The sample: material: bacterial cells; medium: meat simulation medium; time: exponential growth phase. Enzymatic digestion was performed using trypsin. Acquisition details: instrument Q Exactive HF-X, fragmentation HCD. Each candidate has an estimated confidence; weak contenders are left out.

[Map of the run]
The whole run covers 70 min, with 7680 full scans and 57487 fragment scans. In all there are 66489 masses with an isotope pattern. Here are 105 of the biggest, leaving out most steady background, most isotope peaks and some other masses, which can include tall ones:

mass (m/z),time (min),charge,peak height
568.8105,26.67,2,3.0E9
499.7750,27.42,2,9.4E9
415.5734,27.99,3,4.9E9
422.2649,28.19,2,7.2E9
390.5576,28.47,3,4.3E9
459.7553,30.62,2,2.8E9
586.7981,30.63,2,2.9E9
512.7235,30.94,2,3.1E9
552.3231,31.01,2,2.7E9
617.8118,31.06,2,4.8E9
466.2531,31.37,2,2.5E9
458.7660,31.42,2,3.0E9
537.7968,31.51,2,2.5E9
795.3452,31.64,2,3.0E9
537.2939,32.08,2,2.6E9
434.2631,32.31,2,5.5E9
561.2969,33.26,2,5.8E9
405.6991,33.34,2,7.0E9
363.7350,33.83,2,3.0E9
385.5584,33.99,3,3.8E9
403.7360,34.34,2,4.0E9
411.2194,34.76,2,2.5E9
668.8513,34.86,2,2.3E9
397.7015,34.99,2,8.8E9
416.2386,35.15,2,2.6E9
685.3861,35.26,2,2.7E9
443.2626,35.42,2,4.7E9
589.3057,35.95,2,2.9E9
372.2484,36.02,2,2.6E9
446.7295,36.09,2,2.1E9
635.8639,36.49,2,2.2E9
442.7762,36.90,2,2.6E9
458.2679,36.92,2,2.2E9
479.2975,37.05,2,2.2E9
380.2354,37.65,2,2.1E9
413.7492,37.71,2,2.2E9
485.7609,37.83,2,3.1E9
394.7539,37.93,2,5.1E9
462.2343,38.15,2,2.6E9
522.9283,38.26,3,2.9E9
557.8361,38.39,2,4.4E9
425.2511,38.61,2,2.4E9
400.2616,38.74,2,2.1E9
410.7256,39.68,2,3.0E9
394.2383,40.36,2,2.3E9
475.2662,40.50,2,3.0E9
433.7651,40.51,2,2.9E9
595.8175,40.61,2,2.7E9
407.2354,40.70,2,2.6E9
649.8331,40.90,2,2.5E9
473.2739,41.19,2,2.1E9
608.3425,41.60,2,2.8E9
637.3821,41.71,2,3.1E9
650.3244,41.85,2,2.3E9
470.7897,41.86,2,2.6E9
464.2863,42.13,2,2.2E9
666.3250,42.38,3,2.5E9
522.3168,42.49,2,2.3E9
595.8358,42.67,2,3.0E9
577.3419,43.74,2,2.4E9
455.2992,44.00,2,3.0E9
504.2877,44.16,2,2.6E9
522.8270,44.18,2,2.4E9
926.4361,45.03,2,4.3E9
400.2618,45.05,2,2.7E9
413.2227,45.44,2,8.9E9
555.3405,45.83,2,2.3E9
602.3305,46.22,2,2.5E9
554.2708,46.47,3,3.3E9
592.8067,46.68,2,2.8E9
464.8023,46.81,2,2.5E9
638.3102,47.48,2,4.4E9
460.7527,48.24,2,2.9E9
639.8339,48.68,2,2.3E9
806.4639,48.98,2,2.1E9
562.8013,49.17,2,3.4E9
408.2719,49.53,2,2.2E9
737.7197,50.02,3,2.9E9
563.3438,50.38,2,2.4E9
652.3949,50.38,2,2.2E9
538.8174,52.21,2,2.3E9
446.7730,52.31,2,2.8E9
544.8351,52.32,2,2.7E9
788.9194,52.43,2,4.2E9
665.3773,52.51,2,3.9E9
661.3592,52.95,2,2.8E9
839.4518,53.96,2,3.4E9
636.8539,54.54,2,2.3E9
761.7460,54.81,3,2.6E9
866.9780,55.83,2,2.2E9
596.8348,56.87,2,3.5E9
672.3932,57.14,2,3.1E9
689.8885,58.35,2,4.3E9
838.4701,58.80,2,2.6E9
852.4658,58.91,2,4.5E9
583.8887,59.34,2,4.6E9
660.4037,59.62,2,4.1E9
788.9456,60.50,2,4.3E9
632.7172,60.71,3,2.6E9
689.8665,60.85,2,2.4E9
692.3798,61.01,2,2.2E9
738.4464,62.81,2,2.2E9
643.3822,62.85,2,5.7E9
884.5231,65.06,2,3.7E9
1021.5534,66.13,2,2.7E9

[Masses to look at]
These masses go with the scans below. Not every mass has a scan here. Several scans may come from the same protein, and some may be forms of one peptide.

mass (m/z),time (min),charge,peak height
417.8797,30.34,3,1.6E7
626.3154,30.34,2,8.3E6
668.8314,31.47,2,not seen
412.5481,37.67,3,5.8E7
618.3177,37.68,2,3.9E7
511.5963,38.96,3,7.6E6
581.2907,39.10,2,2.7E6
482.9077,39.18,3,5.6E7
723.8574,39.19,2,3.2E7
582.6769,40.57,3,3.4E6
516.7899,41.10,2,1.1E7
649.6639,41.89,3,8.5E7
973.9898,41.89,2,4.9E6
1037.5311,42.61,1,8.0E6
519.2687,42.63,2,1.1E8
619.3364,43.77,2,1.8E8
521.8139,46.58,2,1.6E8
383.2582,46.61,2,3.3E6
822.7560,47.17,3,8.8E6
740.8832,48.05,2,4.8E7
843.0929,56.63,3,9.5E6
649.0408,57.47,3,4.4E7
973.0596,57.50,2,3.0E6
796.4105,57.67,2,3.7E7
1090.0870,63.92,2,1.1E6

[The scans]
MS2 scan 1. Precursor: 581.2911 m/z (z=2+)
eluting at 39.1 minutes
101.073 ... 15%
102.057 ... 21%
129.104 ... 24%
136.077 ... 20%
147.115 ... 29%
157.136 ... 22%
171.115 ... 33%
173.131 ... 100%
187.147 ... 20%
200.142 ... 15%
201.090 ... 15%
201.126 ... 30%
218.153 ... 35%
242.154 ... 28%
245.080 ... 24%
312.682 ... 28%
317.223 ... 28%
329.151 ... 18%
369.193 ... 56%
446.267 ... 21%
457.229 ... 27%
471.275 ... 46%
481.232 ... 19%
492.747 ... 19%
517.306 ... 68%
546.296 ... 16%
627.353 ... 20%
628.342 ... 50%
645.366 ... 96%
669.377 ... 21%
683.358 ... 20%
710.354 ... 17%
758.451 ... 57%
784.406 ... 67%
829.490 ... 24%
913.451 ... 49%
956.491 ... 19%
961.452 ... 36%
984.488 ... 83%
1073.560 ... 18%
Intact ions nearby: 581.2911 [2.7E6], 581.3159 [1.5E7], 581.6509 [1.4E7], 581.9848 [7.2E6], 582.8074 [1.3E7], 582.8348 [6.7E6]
Interpreted peaks: 102.057 (imm(E)); 136.077 (imm(Y)); 173.131 (a2); 201.126 (b2); 481.232 (y7++); 546.296 (y4); 683.358 (y5); 961.452 (y7)
Leading candidate: TVDYHEIER - 55%

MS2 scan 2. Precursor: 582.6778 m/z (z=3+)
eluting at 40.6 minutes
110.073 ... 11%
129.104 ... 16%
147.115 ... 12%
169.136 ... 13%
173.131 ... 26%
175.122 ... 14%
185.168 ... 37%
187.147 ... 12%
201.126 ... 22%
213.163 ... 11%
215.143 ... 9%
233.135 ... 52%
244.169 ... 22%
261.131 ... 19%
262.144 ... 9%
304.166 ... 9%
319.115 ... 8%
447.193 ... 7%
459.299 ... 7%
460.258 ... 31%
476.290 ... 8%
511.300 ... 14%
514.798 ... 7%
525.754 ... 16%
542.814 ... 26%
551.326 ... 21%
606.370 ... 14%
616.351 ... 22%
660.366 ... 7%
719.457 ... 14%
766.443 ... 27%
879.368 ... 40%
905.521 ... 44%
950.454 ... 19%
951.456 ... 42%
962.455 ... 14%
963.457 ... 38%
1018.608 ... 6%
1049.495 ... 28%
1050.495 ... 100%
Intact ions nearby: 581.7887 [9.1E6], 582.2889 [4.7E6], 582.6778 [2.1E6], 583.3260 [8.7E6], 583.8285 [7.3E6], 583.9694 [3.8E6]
Interpreted peaks: 110.073 (imm(H)); 129.104 (y1-H2O); 147.115 (y1); 187.147 (a2); 215.143 (b2); 262.144 (y2); 511.300 (y14+++); 660.366 (y6); 766.443 (y14++)
Leading candidate: LTPVRPSVHVGLVEDK - 90%
Further peaks fit a co-eluting peptide: M[Oxidation]LGELFSKPK/2 at m/z 583.33, with 244.169 (y2); 261.131 (b2); 459.299 (y4); 606.370 (y5); 719.457 (y6); 905.521 (y8); 1018.608 (y9)

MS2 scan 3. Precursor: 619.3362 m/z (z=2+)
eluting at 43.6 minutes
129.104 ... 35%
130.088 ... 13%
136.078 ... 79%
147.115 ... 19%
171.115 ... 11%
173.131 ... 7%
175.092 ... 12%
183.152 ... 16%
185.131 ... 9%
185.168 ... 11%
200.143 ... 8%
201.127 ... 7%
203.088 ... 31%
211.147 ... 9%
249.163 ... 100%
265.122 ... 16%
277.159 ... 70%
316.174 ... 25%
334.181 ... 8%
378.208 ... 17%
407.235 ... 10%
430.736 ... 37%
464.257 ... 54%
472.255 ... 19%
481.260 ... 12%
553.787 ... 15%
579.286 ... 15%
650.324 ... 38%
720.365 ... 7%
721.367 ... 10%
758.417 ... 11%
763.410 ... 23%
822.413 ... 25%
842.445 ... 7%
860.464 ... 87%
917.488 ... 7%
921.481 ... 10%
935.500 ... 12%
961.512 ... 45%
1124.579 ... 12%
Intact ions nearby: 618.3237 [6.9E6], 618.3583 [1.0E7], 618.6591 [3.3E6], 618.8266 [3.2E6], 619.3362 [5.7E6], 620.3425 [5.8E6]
Interpreted peaks: 129.104 (y1-H2O); 130.088 (y1-NH3); 136.078 (imm(Y)); 147.115 (y1); 183.152 (internal PI-CO); 185.131 (internal IA); 211.147 (internal PI); 249.163 (a2); 265.122 (internal YT); 277.159 (b2); 378.208 (b3); 407.235 (y3); 430.736 (y8++); 464.257 (y4); 472.255 (y9-H2O++); 481.260 (y9++); 553.787 (y10-H2O++); 579.286 (y5); 650.324 (y6); 763.410 (y7); 842.445 (y8-H2O); 860.464 (y8); 961.512 (y9); 1124.579 (y10)
Leading candidate: IYTPIADGPYK - 99%

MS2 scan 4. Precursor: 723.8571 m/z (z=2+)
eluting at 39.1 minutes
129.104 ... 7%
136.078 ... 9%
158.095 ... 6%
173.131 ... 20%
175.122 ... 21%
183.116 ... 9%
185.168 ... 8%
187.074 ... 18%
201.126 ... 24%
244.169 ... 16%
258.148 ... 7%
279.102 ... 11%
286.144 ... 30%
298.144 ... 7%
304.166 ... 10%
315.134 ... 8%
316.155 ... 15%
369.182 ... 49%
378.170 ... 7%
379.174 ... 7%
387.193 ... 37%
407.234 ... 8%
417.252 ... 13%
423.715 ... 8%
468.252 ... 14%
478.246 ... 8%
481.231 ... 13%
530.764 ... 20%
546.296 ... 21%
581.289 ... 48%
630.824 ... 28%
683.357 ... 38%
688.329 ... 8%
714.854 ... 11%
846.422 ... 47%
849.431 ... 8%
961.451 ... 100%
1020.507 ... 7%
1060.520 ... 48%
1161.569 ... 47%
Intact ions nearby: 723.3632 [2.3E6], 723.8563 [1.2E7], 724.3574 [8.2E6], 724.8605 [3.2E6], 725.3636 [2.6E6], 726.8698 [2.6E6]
Interpreted peaks: 136.078 (imm(Y)); 158.095 (y1-NH3); 173.131 (internal VT-CO); 175.122 (y1); 183.116 (internal VT-H2O); 187.074 (b2); 201.126 (internal VT); 258.148 (a3); 279.102 (internal DY); 286.144 (b3); 298.144 (internal DVT-H2O); 304.166 (y2); 316.155 (internal DVT); 369.182 (b4-H2O); 378.170 (internal VDY); 387.193 (b4); 417.252 (y3); 423.715 (y6++); 468.252 (b5-H2O); 481.231 (y7++); 530.764 (y8++); 546.296 (y4); 581.289 (y9++); 630.824 (y10++); 683.357 (y5); 714.854 (prec-H2O++); 846.422 (y6); 961.451 (y7); 1060.520 (y8); 1161.569 (y9)
Leading candidate: ADVTVDYHEIER - 99%

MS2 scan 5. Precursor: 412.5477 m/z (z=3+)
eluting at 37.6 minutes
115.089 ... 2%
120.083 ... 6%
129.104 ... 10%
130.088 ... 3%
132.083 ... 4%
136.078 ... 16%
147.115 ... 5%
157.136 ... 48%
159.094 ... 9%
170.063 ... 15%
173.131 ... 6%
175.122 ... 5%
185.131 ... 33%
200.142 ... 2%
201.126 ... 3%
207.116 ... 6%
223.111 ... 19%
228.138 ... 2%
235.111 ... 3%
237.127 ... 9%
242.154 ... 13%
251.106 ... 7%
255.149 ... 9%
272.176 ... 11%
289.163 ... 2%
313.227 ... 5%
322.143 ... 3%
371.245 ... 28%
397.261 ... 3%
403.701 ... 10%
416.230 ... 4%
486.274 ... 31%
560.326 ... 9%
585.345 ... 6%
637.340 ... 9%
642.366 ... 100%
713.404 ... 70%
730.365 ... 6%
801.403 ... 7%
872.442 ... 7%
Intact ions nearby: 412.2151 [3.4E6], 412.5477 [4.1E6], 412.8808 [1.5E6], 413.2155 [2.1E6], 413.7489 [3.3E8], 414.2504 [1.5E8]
Interpreted peaks: 129.104 (y1-H2O); 130.088 (y1-NH3); 136.078 (imm(Y)); 147.115 (y1); 173.131 (a2); 201.126 (b2); 397.261 (y3); 730.365 (y6); 801.403 (y7); 872.442 (y8)
Leading candidate: ISYAASMDHLK - 90%

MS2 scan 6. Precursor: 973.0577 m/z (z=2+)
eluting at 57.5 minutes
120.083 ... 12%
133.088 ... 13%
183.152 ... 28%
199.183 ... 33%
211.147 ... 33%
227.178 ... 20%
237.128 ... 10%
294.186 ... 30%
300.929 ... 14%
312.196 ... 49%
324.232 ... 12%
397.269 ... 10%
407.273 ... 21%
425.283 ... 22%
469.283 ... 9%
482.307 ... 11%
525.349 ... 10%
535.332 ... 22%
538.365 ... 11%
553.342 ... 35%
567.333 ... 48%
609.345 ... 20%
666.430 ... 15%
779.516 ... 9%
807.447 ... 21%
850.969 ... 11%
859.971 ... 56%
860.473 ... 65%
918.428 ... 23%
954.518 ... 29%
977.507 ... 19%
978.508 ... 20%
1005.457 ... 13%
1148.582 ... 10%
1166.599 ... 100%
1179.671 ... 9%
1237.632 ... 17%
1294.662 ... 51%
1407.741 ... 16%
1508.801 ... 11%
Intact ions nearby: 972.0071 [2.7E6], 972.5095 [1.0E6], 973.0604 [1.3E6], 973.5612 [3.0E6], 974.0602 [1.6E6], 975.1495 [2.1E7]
Interpreted peaks: 120.083 (imm(F)); 183.152 (internal IP-CO); 199.183 (a2); 211.147 (internal IP); 227.178 (b2); 294.186 (internal PLT-H2O); 312.196 (internal PLT); 324.232 (b3); 425.283 (internal IPLT); 482.307 (internal PLTLG); 538.365 (b5); 553.342 (internal PLTLGA); 609.345 (y5); 779.516 (b8); 807.447 (y7); 850.969 (y16-H2O++); 859.971 (y16++); 860.473 (y16++ M+1); 954.518 (y8); 1148.582 (y10-H2O); 1166.599 (y10); 1237.632 (y11); 1294.662 (y12); 1407.741 (y13); 1508.801 (y14)
Leading candidate: IIPLTLGAPDFPTPDHIK - 99%

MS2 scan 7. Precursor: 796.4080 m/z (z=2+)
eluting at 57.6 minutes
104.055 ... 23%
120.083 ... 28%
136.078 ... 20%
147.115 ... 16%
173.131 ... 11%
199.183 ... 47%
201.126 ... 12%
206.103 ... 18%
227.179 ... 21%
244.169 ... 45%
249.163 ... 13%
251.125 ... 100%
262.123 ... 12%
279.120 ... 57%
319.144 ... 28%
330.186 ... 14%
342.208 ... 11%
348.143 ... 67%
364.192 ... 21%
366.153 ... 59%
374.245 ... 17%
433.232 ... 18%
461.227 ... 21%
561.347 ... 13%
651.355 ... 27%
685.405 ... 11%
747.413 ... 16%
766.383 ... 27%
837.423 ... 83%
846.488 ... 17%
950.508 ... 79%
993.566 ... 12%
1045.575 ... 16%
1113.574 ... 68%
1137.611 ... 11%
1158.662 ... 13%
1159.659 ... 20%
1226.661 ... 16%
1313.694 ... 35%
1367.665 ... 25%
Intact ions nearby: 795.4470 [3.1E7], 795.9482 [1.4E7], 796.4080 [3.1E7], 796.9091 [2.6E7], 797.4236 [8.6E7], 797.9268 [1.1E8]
Interpreted peaks: 104.055 (imm(M)); 120.083 (imm(F)); 136.078 (imm(Y)); 147.115 (y1); 173.131 (internal SL-CO); 201.126 (internal SL); 251.125 (a2); 279.120 (b2); 348.143 (b3-H2O); 364.192 (internal SLY); 366.153 (b3); 374.245 (y3); 461.227 (b4-H2O); 651.355 (y5); 766.383 (y6); 837.423 (y7); 950.508 (y8); 1113.574 (y9); 1226.661 (y10); 1313.694 (y11)
Leading candidate: MFSLYIADNYNLK - 99%

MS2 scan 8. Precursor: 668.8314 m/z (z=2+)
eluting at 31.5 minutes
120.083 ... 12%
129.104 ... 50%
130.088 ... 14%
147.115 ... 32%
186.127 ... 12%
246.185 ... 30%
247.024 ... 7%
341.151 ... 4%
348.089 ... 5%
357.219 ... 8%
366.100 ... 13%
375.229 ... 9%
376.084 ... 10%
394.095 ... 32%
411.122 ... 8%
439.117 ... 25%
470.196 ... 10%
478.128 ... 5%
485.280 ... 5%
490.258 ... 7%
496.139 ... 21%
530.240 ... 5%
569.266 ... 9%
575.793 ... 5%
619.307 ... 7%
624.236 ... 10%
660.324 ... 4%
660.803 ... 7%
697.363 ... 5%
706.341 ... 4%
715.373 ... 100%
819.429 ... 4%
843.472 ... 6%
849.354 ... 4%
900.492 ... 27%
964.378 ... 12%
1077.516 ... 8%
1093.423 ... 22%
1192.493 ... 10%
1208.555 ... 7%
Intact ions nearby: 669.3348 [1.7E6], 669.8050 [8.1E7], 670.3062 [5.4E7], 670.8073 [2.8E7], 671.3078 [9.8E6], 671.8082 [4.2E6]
Interpreted peaks: none made
Leading candidate: no reliable match

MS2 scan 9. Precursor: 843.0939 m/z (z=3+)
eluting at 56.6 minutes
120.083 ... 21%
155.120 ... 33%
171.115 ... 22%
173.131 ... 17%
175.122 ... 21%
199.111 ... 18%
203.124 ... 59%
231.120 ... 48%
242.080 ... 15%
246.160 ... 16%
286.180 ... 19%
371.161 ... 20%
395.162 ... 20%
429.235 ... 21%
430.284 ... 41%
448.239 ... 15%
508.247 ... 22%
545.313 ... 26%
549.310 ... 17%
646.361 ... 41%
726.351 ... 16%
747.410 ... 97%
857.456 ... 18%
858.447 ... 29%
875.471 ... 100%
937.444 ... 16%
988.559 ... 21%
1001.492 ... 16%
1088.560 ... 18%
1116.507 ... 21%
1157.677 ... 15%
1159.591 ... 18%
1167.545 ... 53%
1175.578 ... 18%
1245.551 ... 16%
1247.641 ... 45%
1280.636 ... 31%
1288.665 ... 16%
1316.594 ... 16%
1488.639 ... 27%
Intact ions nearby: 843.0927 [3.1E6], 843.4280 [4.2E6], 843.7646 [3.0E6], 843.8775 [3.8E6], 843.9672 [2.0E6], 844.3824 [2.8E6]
Interpreted peaks: 120.083 (imm(F)); 175.122 (y1); 203.124 (a2); 231.120 (b2); 246.160 (y2); 429.235 (y8-H2O++); 430.284 (y4); 545.313 (y5); 646.361 (y6); 747.410 (y7); 857.456 (y8-H2O); 858.447 (y8-NH3); 875.471 (y8); 988.559 (y9); 1167.545 (b10); 1247.641 (y12); 1280.636 (b11)
Leading candidate: VMLYFHDGGFIN[Deamidated]GSIQTTDALAR - 75%

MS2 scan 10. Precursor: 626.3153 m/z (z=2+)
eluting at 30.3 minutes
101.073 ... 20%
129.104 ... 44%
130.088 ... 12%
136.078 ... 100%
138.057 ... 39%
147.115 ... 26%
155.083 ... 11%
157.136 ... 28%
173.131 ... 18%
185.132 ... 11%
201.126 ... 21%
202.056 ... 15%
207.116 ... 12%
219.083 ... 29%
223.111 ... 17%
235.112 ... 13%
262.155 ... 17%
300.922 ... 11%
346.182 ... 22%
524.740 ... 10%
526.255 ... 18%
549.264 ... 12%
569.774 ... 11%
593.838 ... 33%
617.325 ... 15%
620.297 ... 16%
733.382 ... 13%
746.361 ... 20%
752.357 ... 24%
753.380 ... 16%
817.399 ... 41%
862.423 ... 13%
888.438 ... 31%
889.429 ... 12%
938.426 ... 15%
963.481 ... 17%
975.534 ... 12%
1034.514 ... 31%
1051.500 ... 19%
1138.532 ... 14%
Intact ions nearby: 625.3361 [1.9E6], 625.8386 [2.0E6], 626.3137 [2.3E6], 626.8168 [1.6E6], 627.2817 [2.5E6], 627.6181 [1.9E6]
Relative to scan 5, this peptide measures about 15.99 Da heavier. Shared peaks include scan 5's b2 and y1. Moved by the same mass: that scan's y6 to 746.361, y7 to 817.399, y8 to 888.438.
Interpreted peaks: 129.104 (y1-H2O); 130.088 (y1-NH3); 136.078 (imm(Y)); 147.115 (y1); 173.131 (a2); 201.126 (b2); 207.116 (internal YA-CO); 235.112 (internal YA); 346.182 (b3-H2O); 526.255 (y9++); 569.774 (y10++); 746.361 (y6); 817.399 (y7); 888.438 (y8); 1051.500 (y9); 1138.532 (y10)
Leading candidate: ISYAASM[Oxidation]DHLK - 99%

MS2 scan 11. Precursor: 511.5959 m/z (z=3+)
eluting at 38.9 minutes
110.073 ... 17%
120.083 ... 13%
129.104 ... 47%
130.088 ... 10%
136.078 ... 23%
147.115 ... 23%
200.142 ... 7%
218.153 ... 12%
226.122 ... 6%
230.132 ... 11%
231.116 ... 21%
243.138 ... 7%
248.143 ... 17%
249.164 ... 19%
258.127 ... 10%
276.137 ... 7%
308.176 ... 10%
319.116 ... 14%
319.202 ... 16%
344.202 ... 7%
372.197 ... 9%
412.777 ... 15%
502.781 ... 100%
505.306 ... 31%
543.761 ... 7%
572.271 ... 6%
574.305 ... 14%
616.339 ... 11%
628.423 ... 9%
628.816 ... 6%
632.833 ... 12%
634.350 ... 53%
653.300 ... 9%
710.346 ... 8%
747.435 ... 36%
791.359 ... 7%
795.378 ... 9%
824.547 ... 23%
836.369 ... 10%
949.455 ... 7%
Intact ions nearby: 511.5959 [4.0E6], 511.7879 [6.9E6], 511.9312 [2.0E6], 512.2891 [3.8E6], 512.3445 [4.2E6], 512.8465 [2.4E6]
Interpreted peaks: 110.073 (imm(H)); 129.104 (y1-H2O); 130.088 (y1-NH3); 136.078 (imm(Y)); 147.115 (y1); 249.164 (a2); 543.761 (y9++); 572.271 (y10++); 628.816 (y11++); 710.346 (y12++); 836.369 (y7); 949.455 (y8)
Leading candidate: IYLGHLSQDNNMK - 99%
Further peaks fit a co-eluting peptide: QFIESVTAK/2 at m/z 511.79, with 218.153 (y2); 276.137 (b2); 319.202 (y3); 505.306 (y5); 634.350 (y6); 747.435 (y7)

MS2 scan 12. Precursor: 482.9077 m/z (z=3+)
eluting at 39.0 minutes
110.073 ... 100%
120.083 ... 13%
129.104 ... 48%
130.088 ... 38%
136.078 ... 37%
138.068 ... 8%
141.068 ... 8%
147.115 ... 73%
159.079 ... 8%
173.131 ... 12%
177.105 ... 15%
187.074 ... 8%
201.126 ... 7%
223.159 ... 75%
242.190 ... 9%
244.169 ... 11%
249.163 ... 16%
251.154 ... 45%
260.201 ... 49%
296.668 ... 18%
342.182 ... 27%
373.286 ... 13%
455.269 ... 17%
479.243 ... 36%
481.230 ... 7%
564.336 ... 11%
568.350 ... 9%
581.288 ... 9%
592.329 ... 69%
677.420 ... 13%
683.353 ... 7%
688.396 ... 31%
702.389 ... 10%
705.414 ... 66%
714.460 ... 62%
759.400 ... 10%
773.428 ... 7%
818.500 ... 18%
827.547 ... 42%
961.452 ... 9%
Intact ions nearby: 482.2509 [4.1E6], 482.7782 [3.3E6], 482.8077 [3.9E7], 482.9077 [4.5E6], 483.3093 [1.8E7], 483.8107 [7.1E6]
The same neutral mass as scan 4, at another charge and at about the same time. Recurring here: that scan's b2, y5, y7, y7++ and y9++.
Interpreted peaks: 110.073 (imm(H)); 136.078 (imm(Y)); 159.079 (a2); 187.074 (b2); 342.182 (y5++); 481.230 (y7++); 581.288 (y9++); 683.353 (y5); 961.452 (y7)
Leading candidate: ADVTVDYHEIER - 90%
Further peaks fit a co-eluting peptide: HINNLLLK/2 at m/z 482.81, with 147.115 (y1); 251.154 (b2); 260.201 (y2); 373.286 (y3); 479.243 (b4); 592.329 (b5); 705.414 (b6); 714.460 (y6); 818.500 (b7); 827.547 (y7)

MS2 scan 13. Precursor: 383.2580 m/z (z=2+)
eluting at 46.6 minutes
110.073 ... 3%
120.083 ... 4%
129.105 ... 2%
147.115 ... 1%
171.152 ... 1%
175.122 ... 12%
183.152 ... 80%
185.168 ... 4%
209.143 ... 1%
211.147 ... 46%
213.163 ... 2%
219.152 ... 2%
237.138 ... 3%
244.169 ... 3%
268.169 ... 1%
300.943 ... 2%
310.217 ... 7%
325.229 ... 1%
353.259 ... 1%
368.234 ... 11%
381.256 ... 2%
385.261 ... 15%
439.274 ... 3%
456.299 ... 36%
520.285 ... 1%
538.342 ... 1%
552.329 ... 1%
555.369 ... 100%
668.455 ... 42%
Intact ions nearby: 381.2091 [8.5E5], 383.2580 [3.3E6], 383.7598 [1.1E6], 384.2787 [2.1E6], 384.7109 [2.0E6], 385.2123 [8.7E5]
Interpreted peaks: 175.122 (y1); 183.152 (a2); 185.168 (internal LV-CO); 211.147 (b2); 213.163 (internal LV); 268.169 (internal VAP); 310.217 (b3); 353.259 (a4); 368.234 (y3-NH3); 381.256 (b4); 385.261 (y3); 439.274 (y4-NH3); 456.299 (y4); 538.342 (y5-NH3); 555.369 (y5); 668.455 (y6)
Leading candidate: PLVAPIR - 99%

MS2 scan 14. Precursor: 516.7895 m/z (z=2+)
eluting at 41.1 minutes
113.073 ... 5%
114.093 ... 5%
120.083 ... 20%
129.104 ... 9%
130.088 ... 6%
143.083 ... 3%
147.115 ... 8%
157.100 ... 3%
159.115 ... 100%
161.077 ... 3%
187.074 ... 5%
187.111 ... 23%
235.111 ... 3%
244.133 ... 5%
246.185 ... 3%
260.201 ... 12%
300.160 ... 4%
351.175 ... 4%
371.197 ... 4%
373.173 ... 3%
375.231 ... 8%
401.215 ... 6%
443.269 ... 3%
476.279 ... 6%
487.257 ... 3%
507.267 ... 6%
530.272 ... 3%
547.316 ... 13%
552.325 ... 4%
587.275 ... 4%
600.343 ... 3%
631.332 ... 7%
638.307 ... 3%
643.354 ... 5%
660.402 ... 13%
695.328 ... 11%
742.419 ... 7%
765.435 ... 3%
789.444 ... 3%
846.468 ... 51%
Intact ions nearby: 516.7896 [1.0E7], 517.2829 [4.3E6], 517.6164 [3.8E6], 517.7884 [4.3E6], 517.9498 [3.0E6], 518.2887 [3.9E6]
Interpreted peaks: 129.104 (y1-H2O); 130.088 (y1-NH3); 147.115 (y1); 157.100 (internal VG); 159.115 (a2); 187.074 (internal GE); 187.111 (b2); 244.133 (b3); 260.201 (y2); 300.160 (internal GEI); 371.197 (internal GEIA); 373.173 (b4); 375.231 (y3); 476.279 (y4); 547.316 (y5); 660.402 (y6); 789.444 (y7); 846.468 (y8)
Leading candidate: SVGEIATDLK - 99%

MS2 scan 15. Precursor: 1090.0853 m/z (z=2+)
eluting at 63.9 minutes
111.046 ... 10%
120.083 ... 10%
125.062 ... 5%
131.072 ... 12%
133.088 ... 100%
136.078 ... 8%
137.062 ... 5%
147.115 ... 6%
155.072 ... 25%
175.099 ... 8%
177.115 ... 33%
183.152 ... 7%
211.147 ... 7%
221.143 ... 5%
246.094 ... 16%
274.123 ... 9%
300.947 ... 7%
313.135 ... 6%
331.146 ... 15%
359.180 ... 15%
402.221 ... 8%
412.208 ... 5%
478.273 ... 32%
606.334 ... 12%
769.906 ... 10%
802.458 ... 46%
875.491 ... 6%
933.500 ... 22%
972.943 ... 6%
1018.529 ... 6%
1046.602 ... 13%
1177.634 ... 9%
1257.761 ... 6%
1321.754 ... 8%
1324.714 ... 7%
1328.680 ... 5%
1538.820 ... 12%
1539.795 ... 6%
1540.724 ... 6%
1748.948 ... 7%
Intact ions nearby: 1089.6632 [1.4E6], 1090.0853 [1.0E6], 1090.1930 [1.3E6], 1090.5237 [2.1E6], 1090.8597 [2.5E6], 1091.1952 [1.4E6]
Interpreted peaks: none made
Leading candidate: no confident match

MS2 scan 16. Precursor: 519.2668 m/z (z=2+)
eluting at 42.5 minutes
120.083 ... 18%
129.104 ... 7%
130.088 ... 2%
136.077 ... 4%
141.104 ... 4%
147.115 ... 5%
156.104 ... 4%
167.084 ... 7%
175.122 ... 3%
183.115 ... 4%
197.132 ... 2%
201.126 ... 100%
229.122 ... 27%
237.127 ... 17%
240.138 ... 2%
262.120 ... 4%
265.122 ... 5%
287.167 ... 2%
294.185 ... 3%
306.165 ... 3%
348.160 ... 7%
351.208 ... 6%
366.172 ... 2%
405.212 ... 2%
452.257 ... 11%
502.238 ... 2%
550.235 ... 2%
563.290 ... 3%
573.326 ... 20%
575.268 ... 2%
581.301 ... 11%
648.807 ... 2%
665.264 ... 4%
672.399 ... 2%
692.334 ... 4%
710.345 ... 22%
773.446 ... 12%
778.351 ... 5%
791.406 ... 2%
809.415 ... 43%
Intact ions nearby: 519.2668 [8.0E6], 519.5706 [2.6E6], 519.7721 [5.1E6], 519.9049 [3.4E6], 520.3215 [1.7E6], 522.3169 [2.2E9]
Interpreted peaks: 120.083 (imm(F)); 129.104 (y1-H2O); 130.088 (y1-NH3); 147.115 (y1); 201.126 (a2); 229.122 (b2); 294.185 (y2); 351.208 (y3); 405.212 (y7++); 452.257 (y4); 563.290 (y5-H2O); 581.301 (y5); 692.334 (y6-H2O); 710.345 (y6); 791.406 (y7-H2O); 809.415 (y7)
Leading candidate: DIVEETGFK - 99%
Further peaks fit a co-eluting peptide: TYTVPMVAR/2 at m/z 519.28, with 175.122 (y1); 265.122 (b2); 366.172 (b3); 573.326 (y5); 672.399 (y6); 773.446 (y7)

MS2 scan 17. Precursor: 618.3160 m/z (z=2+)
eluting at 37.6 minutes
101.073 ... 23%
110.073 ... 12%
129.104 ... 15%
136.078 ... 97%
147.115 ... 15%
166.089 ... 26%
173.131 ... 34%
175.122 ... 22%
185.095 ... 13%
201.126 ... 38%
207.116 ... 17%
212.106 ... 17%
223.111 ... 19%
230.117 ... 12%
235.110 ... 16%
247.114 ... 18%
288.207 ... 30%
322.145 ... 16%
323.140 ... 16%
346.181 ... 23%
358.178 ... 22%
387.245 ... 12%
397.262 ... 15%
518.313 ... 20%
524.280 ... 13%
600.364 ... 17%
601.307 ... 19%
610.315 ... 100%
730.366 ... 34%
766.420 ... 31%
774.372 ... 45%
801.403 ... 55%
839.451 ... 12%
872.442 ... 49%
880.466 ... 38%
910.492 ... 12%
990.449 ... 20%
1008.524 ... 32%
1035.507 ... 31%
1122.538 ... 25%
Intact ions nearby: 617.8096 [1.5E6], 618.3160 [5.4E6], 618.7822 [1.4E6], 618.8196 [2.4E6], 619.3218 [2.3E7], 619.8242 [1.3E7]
The same neutral mass as scan 5, in a different charge state and at about the same time. Recurring here: scan 5's b2, y1, y3, y6, y7 and y8.
Interpreted peaks: 110.073 (imm(H)); 129.104 (y1-H2O); 136.078 (imm(Y)); 147.115 (y1); 173.131 (a2); 201.126 (b2); 212.106 (internal AAS-H2O); 230.117 (internal AAS); 322.145 (internal SYA); 346.181 (b3-H2O); 397.262 (y3); 730.366 (y6); 801.403 (y7); 872.442 (y8); 1035.507 (y9); 1122.538 (y10)
Leading candidate: ISYAASMDHLK - 99%

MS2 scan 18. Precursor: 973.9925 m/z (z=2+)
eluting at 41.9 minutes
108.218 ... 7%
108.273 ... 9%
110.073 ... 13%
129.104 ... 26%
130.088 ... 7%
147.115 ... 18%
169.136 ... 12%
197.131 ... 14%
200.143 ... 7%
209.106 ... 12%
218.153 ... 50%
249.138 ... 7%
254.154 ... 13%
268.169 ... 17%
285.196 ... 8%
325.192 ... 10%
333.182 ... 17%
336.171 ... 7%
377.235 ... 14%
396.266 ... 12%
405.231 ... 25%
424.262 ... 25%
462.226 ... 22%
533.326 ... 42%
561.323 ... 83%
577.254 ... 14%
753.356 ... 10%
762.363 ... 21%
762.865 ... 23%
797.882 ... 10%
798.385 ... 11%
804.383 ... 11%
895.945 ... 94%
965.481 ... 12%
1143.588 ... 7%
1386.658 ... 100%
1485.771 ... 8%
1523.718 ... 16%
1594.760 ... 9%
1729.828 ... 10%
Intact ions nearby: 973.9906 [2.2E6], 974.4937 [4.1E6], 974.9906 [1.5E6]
Interpreted peaks: 110.073 (imm(H)); 129.104 (a2); 130.088 (y1-NH3); 147.115 (y1); 169.136 (internal VP-CO); 197.131 (internal VP); 200.143 (y2-H2O); 209.106 (internal AH); 218.153 (y2); 254.154 (b3); 268.169 (internal PVA); 333.182 (y3); 396.266 (a5); 405.231 (internal PVAH); 424.262 (b5); 462.226 (y4); 533.326 (a6); 561.323 (b6); 577.254 (y5); 753.356 (y13-H2O++); 762.363 (y13++); 762.865 (y13++ M+1); 797.882 (y14++); 798.385 (y14++ M+1); 804.383 (y7); 895.945 (y16++); 965.481 (prec-NH3++); 1143.588 (b11); 1386.658 (y12); 1523.718 (y13); 1594.760 (y14); 1729.828 (b16)
Leading candidate: GVPVAHPENLENLDEDAK - 99%

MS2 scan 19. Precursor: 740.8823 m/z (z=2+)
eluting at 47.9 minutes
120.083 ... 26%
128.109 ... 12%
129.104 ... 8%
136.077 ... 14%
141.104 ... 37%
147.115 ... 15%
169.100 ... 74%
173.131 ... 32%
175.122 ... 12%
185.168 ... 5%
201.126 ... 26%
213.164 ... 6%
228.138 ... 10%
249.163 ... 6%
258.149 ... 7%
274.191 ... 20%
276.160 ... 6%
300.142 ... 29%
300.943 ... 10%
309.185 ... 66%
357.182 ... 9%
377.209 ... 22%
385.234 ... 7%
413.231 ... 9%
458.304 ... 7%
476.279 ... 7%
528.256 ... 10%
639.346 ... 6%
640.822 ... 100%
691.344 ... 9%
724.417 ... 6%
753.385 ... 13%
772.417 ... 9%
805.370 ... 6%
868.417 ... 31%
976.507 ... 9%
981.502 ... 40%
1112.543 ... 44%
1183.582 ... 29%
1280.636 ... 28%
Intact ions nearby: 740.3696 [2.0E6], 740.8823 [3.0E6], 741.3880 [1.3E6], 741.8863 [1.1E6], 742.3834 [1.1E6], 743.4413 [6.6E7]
Interpreted peaks: 129.104 (y1-H2O); 136.077 (imm(Y)); 141.104 (internal PA-CO); 147.115 (y1); 169.100 (internal PA); 173.131 (a2); 201.126 (b2); 258.149 (y2-H2O); 276.160 (y2); 300.142 (internal PAM); 377.209 (y3); 476.279 (y4); 528.256 (internal PAMLD); 639.346 (y5); 640.822 (y11++); 691.344 (y12++); 753.385 (y6); 868.417 (y7); 981.502 (y8); 1112.543 (y9); 1183.582 (y10); 1280.636 (y11)
Leading candidate: VTPAMLDNYVTEK - 99%

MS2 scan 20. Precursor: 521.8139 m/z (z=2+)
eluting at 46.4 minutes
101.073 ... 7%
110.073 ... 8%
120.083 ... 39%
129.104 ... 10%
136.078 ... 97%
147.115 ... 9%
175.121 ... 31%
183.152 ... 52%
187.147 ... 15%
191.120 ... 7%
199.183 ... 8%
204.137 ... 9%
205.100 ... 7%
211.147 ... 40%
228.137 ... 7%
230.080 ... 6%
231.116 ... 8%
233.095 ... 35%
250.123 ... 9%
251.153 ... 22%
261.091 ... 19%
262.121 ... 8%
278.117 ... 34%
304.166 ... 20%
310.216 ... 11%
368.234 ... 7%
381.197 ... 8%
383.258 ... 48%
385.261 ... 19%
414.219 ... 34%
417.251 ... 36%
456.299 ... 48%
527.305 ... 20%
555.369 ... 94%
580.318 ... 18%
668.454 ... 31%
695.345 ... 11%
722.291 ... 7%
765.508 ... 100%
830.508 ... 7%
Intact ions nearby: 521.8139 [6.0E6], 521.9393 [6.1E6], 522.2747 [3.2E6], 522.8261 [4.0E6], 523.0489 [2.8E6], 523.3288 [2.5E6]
Compared with scan 13, this peptide measures about 277.11 Da heavier. The two peak together, so the shorter may have broken off the longer in the ion source. Recurring here: that scan's y1, y3, y4, y5 and y6.
Interpreted peaks: 136.078 (imm(Y)); 175.121 (y1); 183.152 (internal PL-CO); 211.147 (internal PL); 250.123 (a2); 261.091 (b2-NH3); 278.117 (b2); 310.216 (internal PLV); 368.234 (y3-NH3); 383.258 (y7++); 385.261 (y3); 456.299 (y4); 555.369 (y5); 668.454 (y6); 765.508 (y7)
Leading candidate: YNPLVAPIR - 99%

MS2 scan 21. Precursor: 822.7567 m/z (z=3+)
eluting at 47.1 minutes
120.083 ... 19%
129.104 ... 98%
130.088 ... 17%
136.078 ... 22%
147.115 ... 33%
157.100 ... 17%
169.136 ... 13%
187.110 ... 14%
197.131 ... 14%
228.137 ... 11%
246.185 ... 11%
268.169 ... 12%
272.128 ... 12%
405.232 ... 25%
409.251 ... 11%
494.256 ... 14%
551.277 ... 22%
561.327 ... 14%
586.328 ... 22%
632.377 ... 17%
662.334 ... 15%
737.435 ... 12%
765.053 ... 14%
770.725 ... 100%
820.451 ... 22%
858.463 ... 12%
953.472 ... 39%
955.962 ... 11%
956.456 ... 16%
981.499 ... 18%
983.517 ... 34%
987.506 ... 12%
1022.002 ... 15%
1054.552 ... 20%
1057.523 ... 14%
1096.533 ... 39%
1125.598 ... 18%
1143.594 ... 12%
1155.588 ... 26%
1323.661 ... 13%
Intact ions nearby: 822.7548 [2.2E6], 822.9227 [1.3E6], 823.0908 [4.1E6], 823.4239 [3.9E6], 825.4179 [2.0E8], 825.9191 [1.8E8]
Relative to scan 18, the neutral mass is about 519.28 Da heavier. The peaks in common include scan 18's b6, b11 and y1. Moved by the same mass, divided by the ion's charge: that scan's y2 to 737.435 (y6 here), y4 to 981.499 (y8 here), y5 to 1096.533 (y9 here), y7 to 1323.661 (y11 here), y13++ to 1022.002 (y17++ here).
Interpreted peaks: 129.104 (a2); 130.088 (y1-NH3); 136.078 (imm(Y)); 147.115 (y1); 157.100 (b2); 169.136 (internal VP-CO); 197.131 (internal VP); 228.137 (internal NL); 246.185 (y2); 268.169 (internal PVA); 405.232 (internal PVAH); 409.251 (y3); 561.327 (b6); 662.334 (y11++); 737.435 (y6); 770.725 (y20+++); 953.472 (y16++); 981.499 (y8); 1022.002 (y17++); 1057.523 (y18++); 1096.533 (y9); 1143.594 (b11); 1155.588 (y20++); 1323.661 (y11)
Leading candidate: GVPVAHPENLENLDEDAKEYVK - 90%
Further peaks fit a co-eluting peptide: SVFGEAAYSTPISSTK/2 at m/z 822.92, with 187.110 (b2); 820.451 (y8); 983.517 (y9); 1054.552 (y10); 1125.598 (y11)

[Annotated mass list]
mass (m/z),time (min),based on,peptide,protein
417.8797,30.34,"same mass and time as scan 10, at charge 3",ISYAASM[Oxidation]DHLK,dapX
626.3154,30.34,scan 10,ISYAASM[Oxidation]DHLK,dapX
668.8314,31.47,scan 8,unknown,-
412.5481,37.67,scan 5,ISYAASMDHLK,dapX
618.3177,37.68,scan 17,ISYAASMDHLK,dapX
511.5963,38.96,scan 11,IYLGHLSQDNNMK,"Putative hydrolase, walJ (A0A2X0RMB4)"
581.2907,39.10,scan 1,TVDYHEIER (uncertain),"Alpha/beta hydrolase (A0A1D2K034), if the peptide is right"
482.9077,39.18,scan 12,ADVTVDYHEIER,Alpha/beta hydrolase (A0A1D2K034)
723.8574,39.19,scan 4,ADVTVDYHEIER,Alpha/beta hydrolase (A0A1D2K034)
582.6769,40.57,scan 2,LTPVRPSVHVGLVEDK,Alpha/beta hydrolase (A0A1D2K034)
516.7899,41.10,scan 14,SVGEIATDLK,"Putative hydrolase, walJ (A0A2X0RMB4)"
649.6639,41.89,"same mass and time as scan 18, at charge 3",GVPVAHPENLENLDEDAK,Alpha/beta hydrolase (A0A1D2K034)
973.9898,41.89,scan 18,GVPVAHPENLENLDEDAK,Alpha/beta hydrolase (A0A1D2K034)
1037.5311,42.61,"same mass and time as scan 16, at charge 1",DIVEETGFK,Alpha/beta hydrolase (A0A1D2K034)
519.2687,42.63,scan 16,DIVEETGFK,Alpha/beta hydrolase (A0A1D2K034)
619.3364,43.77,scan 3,IYTPIADGPYK,Alpha/beta hydrolase (A0A1D2K034)
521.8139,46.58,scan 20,YNPLVAPIR,Alpha/beta hydrolase (A0A1D2K034)
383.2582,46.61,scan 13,PLVAPIR,Alpha/beta hydrolase (A0A1D2K034)
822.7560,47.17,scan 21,GVPVAHPENLENLDEDAKEYVK,Alpha/beta hydrolase (A0A1D2K034)
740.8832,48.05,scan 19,VTPAMLDNYVTEK,dapX
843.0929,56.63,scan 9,VMLYFHDGGFIN[Deamidated]GSIQTTDALAR (uncertain),"Alpha/beta hydrolase (A0A1D2K034), if the peptide is right"
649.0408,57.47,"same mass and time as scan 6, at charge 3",IIPLTLGAPDFPTPDHIK,dapX
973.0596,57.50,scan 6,IIPLTLGAPDFPTPDHIK,dapX
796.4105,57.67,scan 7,MFSLYIADNYNLK,Alpha/beta hydrolase (A0A1D2K034)
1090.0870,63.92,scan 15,unknown,-

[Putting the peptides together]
- Scans 2, 3, 4, 7, 12, 13, 16, 18, 20 and 21: 9 peptides of Alpha/beta hydrolase (BTBSAS_10145, A0A1D2K034). These scans cover residues 32-53, 74-89, 103-113, 137-145, 256-277 and 311-322 of its 347 residues. Scans 1 and 9 may belong here too.
- Scans 5, 6, 10, 17 and 19: 3 peptides of Aminotransferase (dapX, A0A2X0QQA9). These scans cover residues 30-47, 149-161 and 360-370 of its 384 residues.
- Scans 11 and 14: 2 peptides of Putative hydrolase, walJ (BTBSAS_50035, A0A2X0RMB4). These scans cover residues 107-116 and 230-242 of its 284 residues.